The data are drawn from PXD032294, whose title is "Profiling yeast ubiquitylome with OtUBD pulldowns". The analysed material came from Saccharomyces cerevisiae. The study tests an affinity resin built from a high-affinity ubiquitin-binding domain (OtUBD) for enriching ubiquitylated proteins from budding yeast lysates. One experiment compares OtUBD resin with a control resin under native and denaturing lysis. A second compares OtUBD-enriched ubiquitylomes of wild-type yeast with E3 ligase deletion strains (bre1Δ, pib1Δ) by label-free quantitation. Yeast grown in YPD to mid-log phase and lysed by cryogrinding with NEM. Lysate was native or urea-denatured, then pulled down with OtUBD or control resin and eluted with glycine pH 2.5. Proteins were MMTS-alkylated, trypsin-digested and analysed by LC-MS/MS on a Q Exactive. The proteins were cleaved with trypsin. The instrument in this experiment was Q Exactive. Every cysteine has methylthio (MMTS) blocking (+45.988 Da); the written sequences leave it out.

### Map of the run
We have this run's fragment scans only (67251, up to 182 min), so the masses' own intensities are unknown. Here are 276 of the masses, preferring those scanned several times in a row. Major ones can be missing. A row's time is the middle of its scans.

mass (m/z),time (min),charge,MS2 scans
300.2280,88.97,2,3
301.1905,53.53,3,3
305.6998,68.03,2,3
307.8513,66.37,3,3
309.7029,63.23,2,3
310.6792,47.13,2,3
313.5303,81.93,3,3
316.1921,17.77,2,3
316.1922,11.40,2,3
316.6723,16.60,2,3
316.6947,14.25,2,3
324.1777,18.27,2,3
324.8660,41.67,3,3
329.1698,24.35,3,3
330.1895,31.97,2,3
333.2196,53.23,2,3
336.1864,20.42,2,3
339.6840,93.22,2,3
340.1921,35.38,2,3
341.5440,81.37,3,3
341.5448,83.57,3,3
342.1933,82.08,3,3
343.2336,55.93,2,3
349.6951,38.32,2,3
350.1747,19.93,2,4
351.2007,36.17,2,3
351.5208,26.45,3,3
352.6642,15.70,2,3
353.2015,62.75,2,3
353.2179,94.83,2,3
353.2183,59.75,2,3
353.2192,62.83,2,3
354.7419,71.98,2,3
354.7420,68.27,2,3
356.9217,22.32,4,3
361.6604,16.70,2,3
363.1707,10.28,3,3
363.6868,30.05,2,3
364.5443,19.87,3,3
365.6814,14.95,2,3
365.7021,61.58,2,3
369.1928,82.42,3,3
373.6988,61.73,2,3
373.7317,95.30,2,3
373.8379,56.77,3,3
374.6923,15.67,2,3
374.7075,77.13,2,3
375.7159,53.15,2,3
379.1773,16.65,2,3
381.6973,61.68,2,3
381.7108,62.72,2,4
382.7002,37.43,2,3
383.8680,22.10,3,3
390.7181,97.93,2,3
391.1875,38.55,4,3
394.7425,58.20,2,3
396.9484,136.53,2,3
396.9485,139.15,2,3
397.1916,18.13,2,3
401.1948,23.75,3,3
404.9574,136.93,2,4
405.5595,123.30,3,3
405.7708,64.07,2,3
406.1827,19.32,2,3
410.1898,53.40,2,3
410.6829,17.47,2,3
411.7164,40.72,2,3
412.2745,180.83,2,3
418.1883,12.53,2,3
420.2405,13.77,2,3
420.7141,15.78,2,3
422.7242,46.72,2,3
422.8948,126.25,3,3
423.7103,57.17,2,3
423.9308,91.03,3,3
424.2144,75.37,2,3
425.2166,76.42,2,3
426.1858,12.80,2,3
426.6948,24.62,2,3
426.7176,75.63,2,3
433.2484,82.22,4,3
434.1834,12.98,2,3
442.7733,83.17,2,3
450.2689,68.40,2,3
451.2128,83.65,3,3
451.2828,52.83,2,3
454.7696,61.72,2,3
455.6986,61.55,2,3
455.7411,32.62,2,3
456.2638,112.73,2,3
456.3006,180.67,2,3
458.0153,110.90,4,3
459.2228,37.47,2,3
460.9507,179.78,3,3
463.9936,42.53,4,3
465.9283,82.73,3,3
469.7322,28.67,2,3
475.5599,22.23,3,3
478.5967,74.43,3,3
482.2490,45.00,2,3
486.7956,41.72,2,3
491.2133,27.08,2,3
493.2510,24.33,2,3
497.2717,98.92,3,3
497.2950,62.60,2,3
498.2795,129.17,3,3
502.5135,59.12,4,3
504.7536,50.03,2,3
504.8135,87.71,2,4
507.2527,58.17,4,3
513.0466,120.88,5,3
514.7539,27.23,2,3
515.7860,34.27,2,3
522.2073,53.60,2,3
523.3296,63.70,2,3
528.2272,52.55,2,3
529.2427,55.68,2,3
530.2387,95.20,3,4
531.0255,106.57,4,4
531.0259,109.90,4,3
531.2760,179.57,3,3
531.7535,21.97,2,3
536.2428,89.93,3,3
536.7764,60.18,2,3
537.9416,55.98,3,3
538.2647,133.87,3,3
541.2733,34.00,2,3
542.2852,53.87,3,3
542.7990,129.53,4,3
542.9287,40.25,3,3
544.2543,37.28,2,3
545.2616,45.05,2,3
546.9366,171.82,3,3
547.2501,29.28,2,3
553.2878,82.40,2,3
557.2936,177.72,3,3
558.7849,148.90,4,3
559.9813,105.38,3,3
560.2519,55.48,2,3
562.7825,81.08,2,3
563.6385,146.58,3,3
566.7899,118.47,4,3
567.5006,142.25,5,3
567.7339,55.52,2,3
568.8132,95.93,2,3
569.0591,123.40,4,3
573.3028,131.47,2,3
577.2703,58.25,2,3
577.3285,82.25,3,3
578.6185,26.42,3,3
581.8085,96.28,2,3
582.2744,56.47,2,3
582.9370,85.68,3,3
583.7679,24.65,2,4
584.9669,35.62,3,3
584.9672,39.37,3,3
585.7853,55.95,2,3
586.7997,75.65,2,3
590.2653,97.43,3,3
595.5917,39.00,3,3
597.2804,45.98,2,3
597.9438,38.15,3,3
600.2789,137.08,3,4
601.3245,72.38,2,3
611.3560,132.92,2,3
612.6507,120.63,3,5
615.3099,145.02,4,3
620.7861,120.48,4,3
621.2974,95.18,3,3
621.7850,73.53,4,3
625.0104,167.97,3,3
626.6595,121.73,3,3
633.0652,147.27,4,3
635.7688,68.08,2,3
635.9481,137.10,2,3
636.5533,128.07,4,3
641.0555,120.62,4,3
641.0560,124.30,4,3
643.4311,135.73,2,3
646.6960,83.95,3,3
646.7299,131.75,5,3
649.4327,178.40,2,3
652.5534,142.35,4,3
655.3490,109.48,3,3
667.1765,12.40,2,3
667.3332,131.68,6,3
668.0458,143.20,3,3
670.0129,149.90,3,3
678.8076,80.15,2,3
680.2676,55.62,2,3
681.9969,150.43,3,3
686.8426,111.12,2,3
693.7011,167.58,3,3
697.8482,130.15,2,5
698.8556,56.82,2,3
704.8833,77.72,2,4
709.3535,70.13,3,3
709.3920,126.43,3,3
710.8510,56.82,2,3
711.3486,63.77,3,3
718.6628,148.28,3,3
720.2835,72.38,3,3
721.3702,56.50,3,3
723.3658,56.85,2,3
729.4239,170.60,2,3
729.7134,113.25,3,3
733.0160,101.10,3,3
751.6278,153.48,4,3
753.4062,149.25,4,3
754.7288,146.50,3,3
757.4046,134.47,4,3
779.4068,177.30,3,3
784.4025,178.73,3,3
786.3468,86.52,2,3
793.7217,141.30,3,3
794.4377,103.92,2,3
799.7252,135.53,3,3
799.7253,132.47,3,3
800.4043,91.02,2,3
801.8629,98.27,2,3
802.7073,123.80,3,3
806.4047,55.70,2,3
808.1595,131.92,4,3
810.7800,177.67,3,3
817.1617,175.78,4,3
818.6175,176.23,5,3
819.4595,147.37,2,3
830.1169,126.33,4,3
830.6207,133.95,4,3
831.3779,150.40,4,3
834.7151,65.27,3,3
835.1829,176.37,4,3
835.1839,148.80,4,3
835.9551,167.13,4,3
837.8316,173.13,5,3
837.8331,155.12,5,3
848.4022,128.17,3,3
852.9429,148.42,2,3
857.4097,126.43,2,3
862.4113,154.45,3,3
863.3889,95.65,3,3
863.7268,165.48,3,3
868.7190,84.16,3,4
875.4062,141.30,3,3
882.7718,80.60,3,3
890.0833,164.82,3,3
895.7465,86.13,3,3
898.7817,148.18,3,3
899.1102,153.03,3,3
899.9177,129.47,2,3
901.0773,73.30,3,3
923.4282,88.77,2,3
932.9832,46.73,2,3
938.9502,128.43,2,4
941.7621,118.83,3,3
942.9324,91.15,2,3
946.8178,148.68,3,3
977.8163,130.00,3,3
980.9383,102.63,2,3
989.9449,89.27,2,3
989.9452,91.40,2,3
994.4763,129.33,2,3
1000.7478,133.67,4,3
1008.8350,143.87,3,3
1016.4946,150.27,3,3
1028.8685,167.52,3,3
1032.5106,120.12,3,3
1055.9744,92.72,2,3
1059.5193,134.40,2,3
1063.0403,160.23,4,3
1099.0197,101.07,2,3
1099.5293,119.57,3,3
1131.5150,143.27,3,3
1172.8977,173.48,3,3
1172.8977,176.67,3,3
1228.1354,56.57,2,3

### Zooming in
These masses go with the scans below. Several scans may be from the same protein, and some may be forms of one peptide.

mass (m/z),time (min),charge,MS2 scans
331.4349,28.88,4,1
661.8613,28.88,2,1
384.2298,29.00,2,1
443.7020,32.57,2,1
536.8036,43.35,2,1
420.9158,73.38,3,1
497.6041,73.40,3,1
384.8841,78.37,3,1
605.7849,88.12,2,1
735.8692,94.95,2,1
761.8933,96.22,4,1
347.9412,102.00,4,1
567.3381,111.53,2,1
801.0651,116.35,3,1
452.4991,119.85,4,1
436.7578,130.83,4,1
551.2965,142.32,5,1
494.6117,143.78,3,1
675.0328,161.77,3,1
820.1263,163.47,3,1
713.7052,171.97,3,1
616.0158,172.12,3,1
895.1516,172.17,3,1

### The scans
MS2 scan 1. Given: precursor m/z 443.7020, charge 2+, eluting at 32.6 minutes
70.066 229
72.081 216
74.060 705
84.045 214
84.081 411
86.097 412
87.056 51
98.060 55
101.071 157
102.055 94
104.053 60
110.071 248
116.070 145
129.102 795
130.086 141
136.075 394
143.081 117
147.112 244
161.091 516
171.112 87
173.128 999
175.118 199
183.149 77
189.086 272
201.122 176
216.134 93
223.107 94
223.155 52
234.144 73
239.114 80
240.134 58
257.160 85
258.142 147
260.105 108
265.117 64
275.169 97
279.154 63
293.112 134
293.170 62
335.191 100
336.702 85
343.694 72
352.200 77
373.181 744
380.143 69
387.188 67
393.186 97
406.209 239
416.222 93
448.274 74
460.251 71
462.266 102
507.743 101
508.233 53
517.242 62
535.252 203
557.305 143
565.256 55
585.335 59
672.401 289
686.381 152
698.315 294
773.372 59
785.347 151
Likeliest peptide: TSYEMQK - high, 99%
Peak labels:
- y1-H2O, 129.10
- a1, 74.06
- a2, 161.09
- imm(K-NH3), 84.08
- imm(Y), 136.08
- y5, 698.32
- b2, 189.09
- y1, 147.11
- y3, 406.21
- imm(E-H2O), 84.05
- y4, 535.25
- imm(Q), 101.07
- y6, 785.35
- y2-NH3, 258.14
- y1-NH3, 130.09
- y2, 275.17
- imm(E), 102.06
- y2-H2O, 257.16
- internal SYE, 380.14
- y4-H2O, 517.24
- imm(M), 104.05

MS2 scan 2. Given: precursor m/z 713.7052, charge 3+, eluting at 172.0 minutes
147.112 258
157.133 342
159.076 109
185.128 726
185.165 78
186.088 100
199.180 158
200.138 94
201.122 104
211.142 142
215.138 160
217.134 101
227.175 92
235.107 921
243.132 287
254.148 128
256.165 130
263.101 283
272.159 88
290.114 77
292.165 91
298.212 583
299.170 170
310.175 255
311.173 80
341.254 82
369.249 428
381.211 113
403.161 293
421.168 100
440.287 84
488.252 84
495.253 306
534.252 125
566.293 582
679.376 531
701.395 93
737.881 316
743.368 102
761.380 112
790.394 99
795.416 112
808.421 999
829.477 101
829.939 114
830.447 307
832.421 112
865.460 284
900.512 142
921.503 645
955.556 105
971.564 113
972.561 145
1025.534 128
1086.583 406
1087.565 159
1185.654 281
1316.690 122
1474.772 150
Likeliest peptide: DFTGIQVAADSLIELANAYK - high, 99%
Peak labels:
- y7, 808.42
- a2, 235.11
- internal LA, 185.13
- y8, 921.50
- y5, 566.29
- y6, 679.38
- internal LA-CO, 157.13
- y4, 495.25
- b4-H2O, 403.16
- internal IE, 243.13
- b2, 263.10
- y1, 147.11
- y2, 310.18
- internal GIQ, 299.17
- internal IE-CO, 215.14
- internal LI-CO, 199.18
- internal TGI-H2O, 254.15
- b5, 534.25
- y3, 381.21
- b7, 761.38
- b8, 832.42
- internal TG, 159.08
- internal SL, 201.12
- b7-H2O, 743.37
- b4, 421.17
- internal AN, 186.09
- y7-H2O, 790.39
- internal LI, 227.18
- y2-H2O, 292.17
- internal TGI, 272.16

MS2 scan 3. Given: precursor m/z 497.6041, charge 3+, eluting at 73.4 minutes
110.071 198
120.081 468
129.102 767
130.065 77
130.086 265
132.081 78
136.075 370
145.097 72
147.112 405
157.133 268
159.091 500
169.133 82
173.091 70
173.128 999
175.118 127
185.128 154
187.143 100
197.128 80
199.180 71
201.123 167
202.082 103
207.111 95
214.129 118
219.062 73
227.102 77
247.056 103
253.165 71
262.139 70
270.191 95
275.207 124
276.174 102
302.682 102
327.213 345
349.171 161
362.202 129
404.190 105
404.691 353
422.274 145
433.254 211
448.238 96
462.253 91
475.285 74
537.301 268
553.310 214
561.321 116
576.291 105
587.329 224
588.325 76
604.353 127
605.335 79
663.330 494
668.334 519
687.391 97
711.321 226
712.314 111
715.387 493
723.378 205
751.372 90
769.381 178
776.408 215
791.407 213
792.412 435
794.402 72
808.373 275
Likeliest peptide: IRYPGQISNLSDK - high, 99%
Peak labels:
- y1-H2O, 129.10
- y6, 663.33
- b6, 715.39
- y1, 147.11
- imm(Y), 136.08
- y1-NH3, 130.09
- b5, 587.33
- y7, 776.41
- b3, 433.25
- y3, 349.17
- y5, 576.29
- a6, 687.39
- b2, 270.19
- y4, 462.25
- b2-NH3, 253.17
- y2, 262.14
Further peaks fit a co-eluting peptide: GRIPEDTWDFKK, charge 3, m/z 497.92; its peaks: b2 214.13, y2 275.21, b3 327.21, y3 422.27, y4 537.30, b5 553.31, b6 668.33, y5 723.38, b7 769.38

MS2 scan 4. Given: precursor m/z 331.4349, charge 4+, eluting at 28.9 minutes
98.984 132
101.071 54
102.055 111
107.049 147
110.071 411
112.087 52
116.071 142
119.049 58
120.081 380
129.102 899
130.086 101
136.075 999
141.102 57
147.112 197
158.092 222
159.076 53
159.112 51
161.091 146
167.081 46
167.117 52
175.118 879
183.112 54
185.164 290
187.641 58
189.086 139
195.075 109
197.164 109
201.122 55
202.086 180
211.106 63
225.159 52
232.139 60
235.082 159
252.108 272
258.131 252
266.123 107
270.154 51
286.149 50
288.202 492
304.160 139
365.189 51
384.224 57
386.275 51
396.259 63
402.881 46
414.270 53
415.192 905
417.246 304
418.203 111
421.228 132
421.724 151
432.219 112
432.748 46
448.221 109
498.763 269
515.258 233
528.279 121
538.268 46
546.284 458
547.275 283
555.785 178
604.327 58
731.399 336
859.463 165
Likeliest peptide: VLNHQGKEEIR - high, 99%
Peak labels:
- y1, 175.12
- y2, 288.20
- y4, 546.28
- imm(H), 110.07
- y6, 731.40
- y3, 417.25
- a2, 185.16
- y9-NH3²⁺, 547.28
- y8²⁺, 498.76
- y1-NH3, 158.09
- y9²⁺, 555.79
- y7, 859.46
- y7-NH3²⁺, 421.72
- y7-H2O²⁺, 421.23
- y4-H2O, 528.28
- imm(E), 102.06
- imm(Q), 101.07
- imm(R-NH3), 112.09

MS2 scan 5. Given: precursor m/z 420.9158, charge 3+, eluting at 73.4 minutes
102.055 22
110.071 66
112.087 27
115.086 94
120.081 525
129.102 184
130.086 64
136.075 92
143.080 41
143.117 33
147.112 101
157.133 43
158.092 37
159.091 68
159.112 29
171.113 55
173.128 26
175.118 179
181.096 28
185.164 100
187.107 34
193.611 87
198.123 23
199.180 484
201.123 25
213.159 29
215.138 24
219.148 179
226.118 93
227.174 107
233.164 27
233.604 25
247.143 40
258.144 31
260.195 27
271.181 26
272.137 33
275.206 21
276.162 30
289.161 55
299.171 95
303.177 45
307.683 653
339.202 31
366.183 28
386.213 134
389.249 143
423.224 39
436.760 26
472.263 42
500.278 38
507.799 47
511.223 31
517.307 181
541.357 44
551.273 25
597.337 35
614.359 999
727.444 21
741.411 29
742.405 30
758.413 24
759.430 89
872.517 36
Likeliest peptide: FVAALNQELKK - high, 99%
Peak labels:
- imm(F), 120.08
- y1-H2O, 129.10
- a2, 219.15
- y1, 147.11
- y6, 759.43
- y1-NH3, 130.09
- y9²⁺, 507.80
- b2, 247.14
- y7, 872.52
- y6-NH3, 742.41
- y7²⁺, 436.76
- imm(E), 102.06
- y2, 275.21

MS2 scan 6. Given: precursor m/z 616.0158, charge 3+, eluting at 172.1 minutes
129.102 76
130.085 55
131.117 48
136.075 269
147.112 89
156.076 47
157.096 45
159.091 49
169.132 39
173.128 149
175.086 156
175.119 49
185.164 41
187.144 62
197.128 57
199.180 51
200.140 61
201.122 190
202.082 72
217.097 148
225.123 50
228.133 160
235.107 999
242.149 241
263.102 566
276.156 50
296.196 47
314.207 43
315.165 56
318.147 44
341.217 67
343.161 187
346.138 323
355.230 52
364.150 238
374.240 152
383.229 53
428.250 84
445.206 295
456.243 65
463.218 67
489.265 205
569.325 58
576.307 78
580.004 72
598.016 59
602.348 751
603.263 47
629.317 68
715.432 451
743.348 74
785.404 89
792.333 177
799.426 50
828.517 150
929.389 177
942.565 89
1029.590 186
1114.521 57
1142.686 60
Likeliest peptide: DFTVIQLSNLILDNIK - high, 99%
Peak labels:
- a2, 235.11
- y5, 602.35
- b2, 263.10
- y6, 715.43
- b3-H2O, 346.14
- b4-H2O, 445.21
- internal IQ, 242.15
- b3, 364.15
- y4, 489.27
- internal TV, 201.12
- internal LDN, 343.16
- y9, 1029.59
- internal NL, 228.13
- y3, 374.24
- y7, 828.52
- internal TV-CO, 173.13
- y1, 147.11
- y8, 942.57
- internal LSNL, 428.25
- b5, 576.31
- y1-H2O, 129.10
- internal SN, 202.08
- b4, 463.22
- internal VIQ, 341.22
- internal ILDN, 456.24
- internal NL-CO, 200.14
- y10, 1142.69
- internal LSN, 315.17
- y1-NH3, 130.09
- b7-H2O, 799.43
- internal TVI-H2O, 296.20
- internal TVI, 314.21

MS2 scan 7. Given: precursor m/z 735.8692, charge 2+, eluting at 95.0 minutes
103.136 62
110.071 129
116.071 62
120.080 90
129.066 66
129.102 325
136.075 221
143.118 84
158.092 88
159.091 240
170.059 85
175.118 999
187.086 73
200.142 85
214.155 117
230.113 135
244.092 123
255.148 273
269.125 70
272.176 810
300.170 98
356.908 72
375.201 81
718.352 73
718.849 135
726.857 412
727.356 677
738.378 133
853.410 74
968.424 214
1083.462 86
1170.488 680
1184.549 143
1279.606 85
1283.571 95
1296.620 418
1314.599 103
Likeliest peptide: unknown

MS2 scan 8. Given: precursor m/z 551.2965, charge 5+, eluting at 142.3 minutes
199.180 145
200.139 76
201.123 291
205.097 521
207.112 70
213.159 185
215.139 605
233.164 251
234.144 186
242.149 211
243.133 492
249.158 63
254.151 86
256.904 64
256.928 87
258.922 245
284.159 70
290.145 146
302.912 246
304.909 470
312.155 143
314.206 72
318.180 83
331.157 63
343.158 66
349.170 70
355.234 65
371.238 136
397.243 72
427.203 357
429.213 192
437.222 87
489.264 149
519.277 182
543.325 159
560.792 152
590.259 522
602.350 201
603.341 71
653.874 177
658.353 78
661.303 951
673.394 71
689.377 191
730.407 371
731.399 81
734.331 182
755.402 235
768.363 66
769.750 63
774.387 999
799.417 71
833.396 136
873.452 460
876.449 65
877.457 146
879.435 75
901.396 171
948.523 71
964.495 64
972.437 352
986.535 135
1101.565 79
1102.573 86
Likeliest peptide: GFLESLIQLHQQKEDIVLAYHDR - high, 99%
Peak labels:
- y6, 774.39
- y5, 661.30
- y4, 590.26
- b2, 205.10
- y7, 873.45
- y3, 427.20
- b4-H2O, 429.21
- y2, 290.15
- y8, 986.54
- y9 M+1, 1102.57
- b3, 318.18
- y9, 1101.57
- internal SLI, 314.21
- internal LIQ, 355.23
- y14²⁺, 876.45
- y5²⁺, 331.16

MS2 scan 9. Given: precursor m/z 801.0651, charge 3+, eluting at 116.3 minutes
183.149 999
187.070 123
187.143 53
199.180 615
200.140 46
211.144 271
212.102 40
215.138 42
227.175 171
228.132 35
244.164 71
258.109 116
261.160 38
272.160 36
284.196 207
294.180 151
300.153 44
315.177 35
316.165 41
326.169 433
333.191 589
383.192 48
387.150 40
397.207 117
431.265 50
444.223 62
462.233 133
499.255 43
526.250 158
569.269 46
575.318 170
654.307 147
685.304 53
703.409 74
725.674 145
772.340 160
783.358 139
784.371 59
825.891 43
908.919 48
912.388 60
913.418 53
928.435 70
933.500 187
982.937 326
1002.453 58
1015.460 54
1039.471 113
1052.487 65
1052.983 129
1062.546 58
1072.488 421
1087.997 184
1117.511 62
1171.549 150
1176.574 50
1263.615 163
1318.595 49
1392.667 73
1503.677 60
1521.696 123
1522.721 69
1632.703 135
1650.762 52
Likeliest peptide: LLPIDAEQEESNETEKLEWK - high, 99%
Peak labels:
- a2, 199.18
- y2, 333.19
- internal PID, 326.17
- y16²⁺, 982.94
- y7, 933.50
- y18²⁺, 1088.00
- b2, 227.18
- y4, 575.32
- y10, 1263.62
- internal PIDAE, 526.25
- internal PIDAEQ, 654.31
- y18³⁺, 725.67
- y3, 462.23
- y12, 1521.70
- internal PIDA, 397.21
- y17²⁺, 1039.47
- y5, 703.41
- y11, 1392.67
- y3-H2O, 444.22
- y12-H2O, 1503.68
- y8, 1062.55
- y9, 1176.57
- internal IDA, 300.15
- y2-NH3, 316.17
- internal EQE, 387.15

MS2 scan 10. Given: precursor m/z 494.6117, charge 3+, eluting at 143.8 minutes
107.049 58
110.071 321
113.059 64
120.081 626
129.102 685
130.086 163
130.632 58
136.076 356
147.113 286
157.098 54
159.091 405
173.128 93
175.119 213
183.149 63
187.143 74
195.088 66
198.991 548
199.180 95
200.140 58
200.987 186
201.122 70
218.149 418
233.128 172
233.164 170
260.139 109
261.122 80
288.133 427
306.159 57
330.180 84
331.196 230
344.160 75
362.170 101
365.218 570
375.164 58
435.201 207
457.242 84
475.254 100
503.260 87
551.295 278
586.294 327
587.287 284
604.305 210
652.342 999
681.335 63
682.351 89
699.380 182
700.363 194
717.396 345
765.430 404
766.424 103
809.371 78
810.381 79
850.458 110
Likeliest peptide: KNPYTLITWFAK - high, 99%
Peak labels:
- y5, 652.34
- y1-H2O, 129.10
- imm(F), 120.08
- y3, 365.22
- internal TW, 288.13
- y2, 218.15
- imm(W), 159.09
- y6, 765.43
- imm(Y), 136.08
- b6, 717.40
- b5-H2O, 586.29
- y1, 147.11
- b5-NH3, 587.29
- y4, 551.30
- b5, 604.31
- internal TWF, 435.20
- b6-NH3, 700.36
- b6-H2O, 699.38
- internal PY-CO, 233.13
- y1-NH3, 130.09
- internal TW-CO, 260.14
- internal PYT, 362.17
- internal PYTL, 475.25
- b4, 503.26
- internal PY, 261.12
- internal PYT-H2O, 344.16
- y2-NH3, 201.12
- y2-H2O, 200.14
- internal NPY, 375.16

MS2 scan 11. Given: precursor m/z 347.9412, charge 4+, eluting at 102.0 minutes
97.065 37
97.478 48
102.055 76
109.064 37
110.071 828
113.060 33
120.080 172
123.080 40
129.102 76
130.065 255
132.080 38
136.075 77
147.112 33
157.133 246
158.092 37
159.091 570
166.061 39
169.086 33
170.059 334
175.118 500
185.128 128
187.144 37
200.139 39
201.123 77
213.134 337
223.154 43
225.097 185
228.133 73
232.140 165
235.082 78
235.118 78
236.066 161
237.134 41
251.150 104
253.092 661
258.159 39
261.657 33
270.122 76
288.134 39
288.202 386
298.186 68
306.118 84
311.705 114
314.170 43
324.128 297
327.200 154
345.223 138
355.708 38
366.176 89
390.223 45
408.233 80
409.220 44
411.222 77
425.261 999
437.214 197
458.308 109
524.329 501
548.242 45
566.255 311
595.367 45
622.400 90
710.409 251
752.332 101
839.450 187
Likeliest peptide: LDHALEWVHLR - high, 99%
Peak labels:
- y3, 425.26
- imm(H), 110.07
- internal DH, 253.09
- imm(W), 159.09
- y4, 524.33
- y1, 175.12
- y2, 288.20
- y3²⁺, 213.13
- internal DHA, 324.13
- y5, 710.41
- internal AL-CO, 157.13
- b4, 437.21
- y6, 839.45
- internal DH-CO, 225.10
- internal AL, 185.13
- internal HL, 251.15
- b3, 366.18
- y3-NH3, 408.23
- a2, 201.12
- y6-H2O²⁺, 411.22
- imm(E), 102.06
- a4, 409.22
- internal HL-CO, 223.15
- internal ALE, 314.17
- internal VH, 237.13
- y5²⁺, 355.71
- y1-NH3, 158.09

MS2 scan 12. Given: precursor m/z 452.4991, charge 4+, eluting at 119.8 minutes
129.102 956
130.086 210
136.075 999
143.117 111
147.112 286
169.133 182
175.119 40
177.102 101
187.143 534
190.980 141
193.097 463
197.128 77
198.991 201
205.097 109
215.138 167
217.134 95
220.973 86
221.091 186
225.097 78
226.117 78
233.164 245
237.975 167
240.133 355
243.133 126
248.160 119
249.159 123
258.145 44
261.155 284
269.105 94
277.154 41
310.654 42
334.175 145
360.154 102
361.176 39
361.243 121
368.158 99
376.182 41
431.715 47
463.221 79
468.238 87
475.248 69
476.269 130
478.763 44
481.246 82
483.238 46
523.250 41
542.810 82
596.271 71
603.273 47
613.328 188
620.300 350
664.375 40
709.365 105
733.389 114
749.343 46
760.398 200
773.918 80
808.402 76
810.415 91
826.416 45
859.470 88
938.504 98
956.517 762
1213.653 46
Likeliest peptide: IFGYLEKPVFHDLTK - high, 99%
Peak labels:
- imm(Y), 136.08
- y1-H2O, 129.10
- y8, 956.52
- y1, 147.11
- a2, 233.16
- y1-NH3, 130.09
- y6, 760.40
- y5, 613.33
- internal GYL, 334.18
- y4, 476.27
- y3, 361.24
- y2, 248.16
- internal PVFHDL, 709.37
- internal FGY, 368.16
- y8-H2O, 938.50
- y7, 859.47
- b4, 481.25
- y9²⁺, 542.81
- y13²⁺, 773.92
- internal GYLE, 463.22
- y10, 1213.65
- y8²⁺, 478.76

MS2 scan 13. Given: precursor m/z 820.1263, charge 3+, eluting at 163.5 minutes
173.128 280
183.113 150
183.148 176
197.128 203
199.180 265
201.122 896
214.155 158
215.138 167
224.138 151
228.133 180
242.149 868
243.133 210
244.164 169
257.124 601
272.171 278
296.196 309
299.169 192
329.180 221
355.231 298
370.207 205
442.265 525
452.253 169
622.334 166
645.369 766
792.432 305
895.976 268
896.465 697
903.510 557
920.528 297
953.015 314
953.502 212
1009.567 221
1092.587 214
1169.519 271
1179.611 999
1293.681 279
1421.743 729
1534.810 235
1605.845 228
Likeliest peptide: LSLQLINAAIEISGDKFPLYPR - high, 99%
Peak labels:
- y10, 1179.61
- b2, 201.12
- internal LQ, 242.15
- y5, 645.37
- y12, 1421.74
- internal NAA, 257.12
- y7-NH3, 903.51
- b4, 442.27
- b3-H2O, 296.20
- y6, 792.43
- internal LQL, 355.23
- y7, 920.53
- a2, 173.13
- y2, 272.17
- y16²⁺, 895.98
- y13, 1534.81
- y14, 1605.85
- internal SLQ, 329.18
- y9, 1092.59
- internal IE, 243.13
- internal INAA, 370.21
- internal INA, 299.17
- internal IN, 228.13
- y7-NH3²⁺, 452.25
- internal IE-CO, 215.14
- internal LQ-CO, 214.16
- b2-H2O, 183.11

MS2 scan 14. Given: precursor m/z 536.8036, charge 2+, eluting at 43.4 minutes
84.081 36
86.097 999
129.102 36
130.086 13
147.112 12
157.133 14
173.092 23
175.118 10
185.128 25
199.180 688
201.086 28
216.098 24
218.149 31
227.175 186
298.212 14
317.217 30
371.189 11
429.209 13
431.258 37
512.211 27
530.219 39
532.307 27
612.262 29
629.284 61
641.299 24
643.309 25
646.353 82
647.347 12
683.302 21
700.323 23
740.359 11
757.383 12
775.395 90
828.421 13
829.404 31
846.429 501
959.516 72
Likeliest peptide: IIAENTNVAK - high, 99%
Peak labels:
- imm(L/I), 86.10
- a2, 199.18
- y8, 846.43
- b2, 227.18
- y7, 775.40
- y6, 646.35
- y9, 959.52
- y4, 431.26
- imm(K-NH3), 84.08
- y1-H2O, 129.10
- y8-NH3, 829.40
- y2, 218.15
- y3, 317.22
- internal AE, 201.09
- y5, 532.31
- internal IA, 185.13
- internal NT, 216.10
- internal AE-CO, 173.09
- internal IA-CO, 157.13
- b3, 298.21
- internal NTNV, 429.21
- y8-H2O, 828.42
- y1-NH3, 130.09
- y1, 147.11
- y7-H2O, 757.38

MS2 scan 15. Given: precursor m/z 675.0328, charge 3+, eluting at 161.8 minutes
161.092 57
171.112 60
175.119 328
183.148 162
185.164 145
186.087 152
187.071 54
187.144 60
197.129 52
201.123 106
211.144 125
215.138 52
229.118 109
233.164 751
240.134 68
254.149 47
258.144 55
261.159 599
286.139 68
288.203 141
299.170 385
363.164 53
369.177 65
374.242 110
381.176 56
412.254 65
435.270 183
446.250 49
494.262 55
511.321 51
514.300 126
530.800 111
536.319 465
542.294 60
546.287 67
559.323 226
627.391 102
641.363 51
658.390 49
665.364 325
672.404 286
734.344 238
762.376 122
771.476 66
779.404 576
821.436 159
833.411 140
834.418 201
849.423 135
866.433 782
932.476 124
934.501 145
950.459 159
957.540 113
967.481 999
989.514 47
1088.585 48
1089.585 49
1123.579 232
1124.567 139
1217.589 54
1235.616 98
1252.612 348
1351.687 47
Likeliest peptide: IFLGQLVEGVTSNETFLR - high, 99%
Peak labels:
- y8, 967.48
- y7, 866.43
- a2, 233.16
- b2, 261.16
- y6, 779.40
- y4, 536.32
- internal LGQ, 299.17
- y11, 1252.61
- y1, 175.12
- y5, 665.36
- b6, 672.40
- y10, 1123.58
- b5, 559.32
- y3, 435.27
- y8-NH3, 950.46
- internal GQ, 186.09
- y2, 288.20
- y6-NH3, 762.38
- b9, 957.54
- b3, 374.24
- internal VE, 229.12
- internal VT, 201.12
- internal VEG, 286.14
- internal GVT-H2O, 240.13
- b7, 771.48
- internal LGQL, 412.25
- internal LG, 171.11
- b5-NH3, 542.29
- internal GVT, 258.14
- internal EG, 187.07
- y12, 1351.69

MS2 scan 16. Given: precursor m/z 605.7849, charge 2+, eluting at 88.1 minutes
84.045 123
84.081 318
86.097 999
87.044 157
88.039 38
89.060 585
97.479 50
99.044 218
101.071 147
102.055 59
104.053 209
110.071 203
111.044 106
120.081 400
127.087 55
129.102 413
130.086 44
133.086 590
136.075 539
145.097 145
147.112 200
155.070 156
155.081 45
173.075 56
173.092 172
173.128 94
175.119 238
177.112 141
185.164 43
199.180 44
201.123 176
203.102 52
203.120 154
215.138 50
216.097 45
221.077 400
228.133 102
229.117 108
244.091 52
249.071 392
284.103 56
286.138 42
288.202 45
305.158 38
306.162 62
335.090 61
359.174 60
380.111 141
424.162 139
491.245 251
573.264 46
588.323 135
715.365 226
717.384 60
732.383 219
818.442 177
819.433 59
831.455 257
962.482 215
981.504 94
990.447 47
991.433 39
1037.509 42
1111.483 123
Likeliest peptide: VCMVQISQEK - high, 99%
Peak labels:
- imm(L/I), 86.10
- y1-H2O, 129.10
- a2, 221.08
- b2, 249.07
- imm(K-NH3), 84.08
- y7, 831.46
- y4, 491.25
- y6-NH3, 715.37
- y6, 732.38
- y8, 962.48
- imm(M), 104.05
- y1, 147.11
- imm(Q), 101.07
- b3, 380.11
- imm(E-H2O), 84.05
- y9, 1111.48
- internal MVQ, 359.17
- imm(E), 102.06
- y1-NH3, 130.09

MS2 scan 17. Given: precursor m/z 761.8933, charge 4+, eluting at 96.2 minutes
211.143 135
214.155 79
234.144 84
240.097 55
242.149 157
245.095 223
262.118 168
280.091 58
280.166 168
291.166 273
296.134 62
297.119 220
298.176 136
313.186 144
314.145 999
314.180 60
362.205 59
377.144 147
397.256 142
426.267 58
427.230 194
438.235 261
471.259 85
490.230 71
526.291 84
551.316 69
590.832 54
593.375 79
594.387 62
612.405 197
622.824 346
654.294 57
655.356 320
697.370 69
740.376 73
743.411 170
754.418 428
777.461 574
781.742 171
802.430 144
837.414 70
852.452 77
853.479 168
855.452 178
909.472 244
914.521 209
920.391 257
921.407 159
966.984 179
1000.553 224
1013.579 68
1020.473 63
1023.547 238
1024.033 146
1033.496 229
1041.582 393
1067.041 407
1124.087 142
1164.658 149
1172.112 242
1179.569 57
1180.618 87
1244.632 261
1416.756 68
Likeliest peptide: NAQLSTSPLSLDNTSVHDHIHPSPVHLK - high, 99%
Peak labels:
- b3, 314.15
- y7, 777.46
- y19²⁺, 1067.04
- y16²⁺, 909.47
- y21²⁺, 1172.11
- b3-NH3, 297.12
- y8, 914.52
- b4, 427.23
- y17²⁺, 966.98
- y21³⁺, 781.74
- internal SPL-H2O, 280.17
- y10, 1164.66
- internal AQL, 313.19
- y3, 397.26
- internal SPL, 298.18
- y5, 593.38
- y15²⁺, 852.45
- y12, 1416.76
- b3-H2O, 296.13

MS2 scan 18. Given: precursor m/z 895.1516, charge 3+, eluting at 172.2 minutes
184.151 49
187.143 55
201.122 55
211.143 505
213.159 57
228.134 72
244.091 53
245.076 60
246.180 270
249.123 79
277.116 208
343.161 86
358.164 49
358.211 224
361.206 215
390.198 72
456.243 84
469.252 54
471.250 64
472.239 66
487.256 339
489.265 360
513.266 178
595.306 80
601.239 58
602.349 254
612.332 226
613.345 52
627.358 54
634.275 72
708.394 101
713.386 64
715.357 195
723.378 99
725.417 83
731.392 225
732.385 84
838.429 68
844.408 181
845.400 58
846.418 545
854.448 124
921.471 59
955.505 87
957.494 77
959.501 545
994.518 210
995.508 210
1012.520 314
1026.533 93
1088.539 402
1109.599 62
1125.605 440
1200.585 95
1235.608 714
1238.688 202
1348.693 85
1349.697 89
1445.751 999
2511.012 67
Likeliest peptide: VAVDNLLETGLLPIFELDEIQDVK - high, 99%
Peak labels:
- y12, 1445.75
- y10, 1235.61
- y8, 959.50
- y7, 846.42
- internal LP, 211.14
- b11, 1125.61
- y9, 1088.54
- y4, 489.27
- internal PIFE, 487.26
- b10, 1012.52
- y2, 246.18
- y5, 602.35
- b6, 612.33
- y6, 731.39
- internal PIF, 358.21
- y3, 361.21
- b10-H2O, 994.52
- b10-NH3, 995.51
- internal FE, 277.12
- b12, 1238.69
- b7-NH3, 708.39
- y12²⁺, 723.38
- y11 M+1, 1349.70
- b9, 955.51
- internal DNL, 343.16
- y11, 1348.69
- internal DNLL, 456.24
- b7, 725.42
- b6-NH3, 595.31
- internal FE-CO, 249.12
- internal NL, 228.13
- internal IFE, 390.20
- y4-NH3, 472.24
- y4-H2O, 471.25
- y6-H2O, 713.39
- internal DE, 245.08
- internal QD, 244.09

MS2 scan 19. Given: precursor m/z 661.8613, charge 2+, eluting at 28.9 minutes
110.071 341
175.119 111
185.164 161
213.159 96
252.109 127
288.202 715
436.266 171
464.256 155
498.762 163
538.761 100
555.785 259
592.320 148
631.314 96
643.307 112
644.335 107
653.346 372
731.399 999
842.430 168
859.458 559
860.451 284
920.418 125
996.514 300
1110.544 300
Same neutral mass as scan 4, in a different charge state and at about the same time. The peaks in common include scan 4's y1, y2, y6, y7, y8²⁺ and y9²⁺.
Likeliest peptide: VLNHQGKEEIR - high, 99%
Peak labels:
- y6, 731.40
- y2, 288.20
- y7, 859.46
- precursor-NH3²⁺, 653.35
- imm(H), 110.07
- y9, 1110.54
- y8, 996.51
- y9²⁺, 555.79
- a4, 436.27
- y7-NH3, 842.43
- y8²⁺, 498.76
- a2, 185.16
- b4, 464.26
- b5, 592.32
- internal NH, 252.11
- y1, 175.12
- b2, 213.16

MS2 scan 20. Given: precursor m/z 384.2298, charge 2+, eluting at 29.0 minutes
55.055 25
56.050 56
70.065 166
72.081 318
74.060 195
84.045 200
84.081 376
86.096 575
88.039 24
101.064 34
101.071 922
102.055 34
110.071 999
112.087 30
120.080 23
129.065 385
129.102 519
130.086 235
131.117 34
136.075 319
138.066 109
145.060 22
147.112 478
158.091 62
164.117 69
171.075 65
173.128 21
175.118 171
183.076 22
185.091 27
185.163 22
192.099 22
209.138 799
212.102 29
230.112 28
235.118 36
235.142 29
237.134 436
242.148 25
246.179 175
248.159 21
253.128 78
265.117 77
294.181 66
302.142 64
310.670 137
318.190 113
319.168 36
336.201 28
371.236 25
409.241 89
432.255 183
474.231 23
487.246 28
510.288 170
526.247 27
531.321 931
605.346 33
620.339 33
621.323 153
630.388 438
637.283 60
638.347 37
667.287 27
Likeliest peptide: HVVLGSR - high, 99%
Peak labels:
- imm(H), 110.07
- y5, 531.32
- a2, 209.14
- imm(L/I), 86.10
- y6, 630.39
- b2, 237.13
- imm(V), 72.08
- y4, 432.26
- y1, 175.12
- b3-H2O, 318.19
- y3-NH3, 302.14
- y1-NH3, 158.09
- y3, 319.17
- imm(R-NH3), 112.09
- b3, 336.20
- internal GS, 145.06

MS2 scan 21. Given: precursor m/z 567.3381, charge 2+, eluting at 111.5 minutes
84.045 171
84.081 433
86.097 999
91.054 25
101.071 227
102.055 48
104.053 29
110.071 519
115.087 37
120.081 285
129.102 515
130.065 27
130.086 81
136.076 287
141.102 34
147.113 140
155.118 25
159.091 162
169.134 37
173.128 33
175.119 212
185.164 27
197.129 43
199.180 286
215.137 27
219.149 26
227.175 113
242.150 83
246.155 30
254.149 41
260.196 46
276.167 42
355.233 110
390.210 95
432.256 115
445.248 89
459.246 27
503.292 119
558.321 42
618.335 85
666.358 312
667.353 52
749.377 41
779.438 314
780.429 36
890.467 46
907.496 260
Likeliest peptide: LLQLYLNTR - high, 99%
Peak labels:
- imm(L/I), 86.10
- y6, 779.44
- y5, 666.36
- imm(Y), 136.08
- a2, 199.18
- y7, 907.50
- imm(Q), 101.07
- y1, 175.12
- imm(Q-NH3), 84.05
- y4, 503.29
- b2, 227.18
- b3, 355.23
- y3, 390.21
- y7-H2O²⁺, 445.25
- internal LQ, 242.15
- y7-NH3, 890.47
- y2, 276.17

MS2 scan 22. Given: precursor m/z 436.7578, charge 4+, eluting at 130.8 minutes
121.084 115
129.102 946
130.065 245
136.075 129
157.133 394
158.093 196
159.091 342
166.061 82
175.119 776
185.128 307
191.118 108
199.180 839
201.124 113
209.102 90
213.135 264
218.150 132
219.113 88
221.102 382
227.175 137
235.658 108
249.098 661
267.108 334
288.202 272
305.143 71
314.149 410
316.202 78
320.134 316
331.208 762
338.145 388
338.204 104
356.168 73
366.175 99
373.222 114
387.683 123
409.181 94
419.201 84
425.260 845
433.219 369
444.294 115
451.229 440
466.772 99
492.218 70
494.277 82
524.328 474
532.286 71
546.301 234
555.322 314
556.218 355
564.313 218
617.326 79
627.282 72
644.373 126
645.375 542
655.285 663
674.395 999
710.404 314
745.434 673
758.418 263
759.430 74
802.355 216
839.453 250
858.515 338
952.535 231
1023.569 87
Likeliest peptide: LLKLDHALEWVHLR picked at isotope +1 - high, 99%
Peak labels:
- y3, 425.26
- a2, 199.18
- y1, 175.12
- y4, 524.33
- internal HALE, 451.23
- imm(W), 159.09
- y5, 710.40
- y2, 288.20
- y3²⁺, 213.14
- y6, 839.45
- y7, 952.54
- y1-NH3, 158.09
- b2, 227.18
- internal LDH, 366.18
- y8, 1023.57

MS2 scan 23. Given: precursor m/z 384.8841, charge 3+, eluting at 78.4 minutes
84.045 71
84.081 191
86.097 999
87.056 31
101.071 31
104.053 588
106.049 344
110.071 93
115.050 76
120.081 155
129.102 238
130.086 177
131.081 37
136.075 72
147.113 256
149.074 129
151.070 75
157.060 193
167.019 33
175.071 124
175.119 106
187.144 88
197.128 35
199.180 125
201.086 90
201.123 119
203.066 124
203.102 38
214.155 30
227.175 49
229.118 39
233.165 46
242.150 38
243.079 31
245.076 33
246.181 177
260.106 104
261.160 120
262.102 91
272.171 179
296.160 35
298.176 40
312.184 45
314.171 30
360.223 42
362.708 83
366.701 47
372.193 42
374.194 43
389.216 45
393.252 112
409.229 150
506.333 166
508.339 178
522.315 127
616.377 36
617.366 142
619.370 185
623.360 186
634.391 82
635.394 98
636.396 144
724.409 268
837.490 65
Likeliest peptide: SDILTTIHPR - high, 99%
Peak labels:
- imm(L/I), 86.10
- y6, 724.41
- y5, 623.36
- y2, 272.17
- y3, 409.23
- y4, 522.32
- b2, 203.07
- a2, 175.07
- y1, 175.12
- imm(H), 110.07
- y6²⁺, 362.71
- y7, 837.49
- y5²⁺, 312.18

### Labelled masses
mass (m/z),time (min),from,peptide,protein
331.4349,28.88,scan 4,VLNHQGKEEIR,ADE6
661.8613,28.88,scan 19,VLNHQGKEEIR,ADE6
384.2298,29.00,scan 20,HVVLGSR,NTE1
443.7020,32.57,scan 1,TSYEMQK,ADE6
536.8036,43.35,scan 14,IIAENTNVAK,PAA1
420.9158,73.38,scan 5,FVAALNQELKK,PHO91
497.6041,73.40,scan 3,IRYPGQISNLSDK,YGL140C
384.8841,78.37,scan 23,SDILTTIHPR,ECM30
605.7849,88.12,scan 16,VCMVQISQEK,ADE6
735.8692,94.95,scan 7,unassigned,-
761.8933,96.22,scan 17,NAQLSTSPLSLDNTSVHDHIHPSPVHLK,NTE1
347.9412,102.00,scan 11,LDHALEWVHLR,NTE1
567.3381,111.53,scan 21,LLQLYLNTR,TAO3
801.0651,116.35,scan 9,LLPIDAEQEESNETEKLEWK,TAO3
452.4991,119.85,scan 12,IFGYLEKPVFHDLTK,NTE1
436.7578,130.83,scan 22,LLKLDHALEWVHLR picked at isotope +1,NTE1
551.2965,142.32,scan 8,GFLESLIQLHQQKEDIVLAYHDR,ADE6
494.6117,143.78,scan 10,KNPYTLITWFAK,TAO3
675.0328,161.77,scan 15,IFLGQLVEGVTSNETFLR,GEA1
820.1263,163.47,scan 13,LSLQLINAAIEISGDKFPLYPR,GEA1
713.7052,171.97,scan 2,DFTGIQVAADSLIELANAYK,TAO3
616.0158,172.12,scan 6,DFTVIQLSNLILDNIK,ECM30
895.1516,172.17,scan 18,VAVDNLLETGLLPIFELDEIQDVK,GEA1

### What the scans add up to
- Scans 1, 4, 8, 16 and 19: 4 peptides of Phosphoribosylformylglycinamidine synthase (ADE6, P38972). These scans cover residues 434-444, 909-931, 1039-1045 and 1221-1230 of its 1358 residues.
- Scans 2, 9, 10 and 21: 4 peptides of Cell morphogenesis protein PAG1 (TAO3, P40468). These scans cover residues 613-621, 838-849, 909-928 and 2020-2039 of its 2376 residues.
- Scans 6 and 23: 2 peptides of Protein ECM30 (ECM30, Q06673). These scans cover residues 587-602 and 957-966 of its 1274 residues.
- Scans 11, 12, 17, 20 and 22: 5 peptides of Lysophospholipase NTE1 (NTE1, Q04958). These scans cover residues 209-223, 561-567, 639-666 and 952-965 of its 1679 residues.
- Scans 13, 15 and 18: 3 peptides of ARF guanine-nucleotide exchange factor 1 (GEA1, P47102). These scans cover residues 343-364, 1323-1346 and 1360-1377 of its 1408 residues.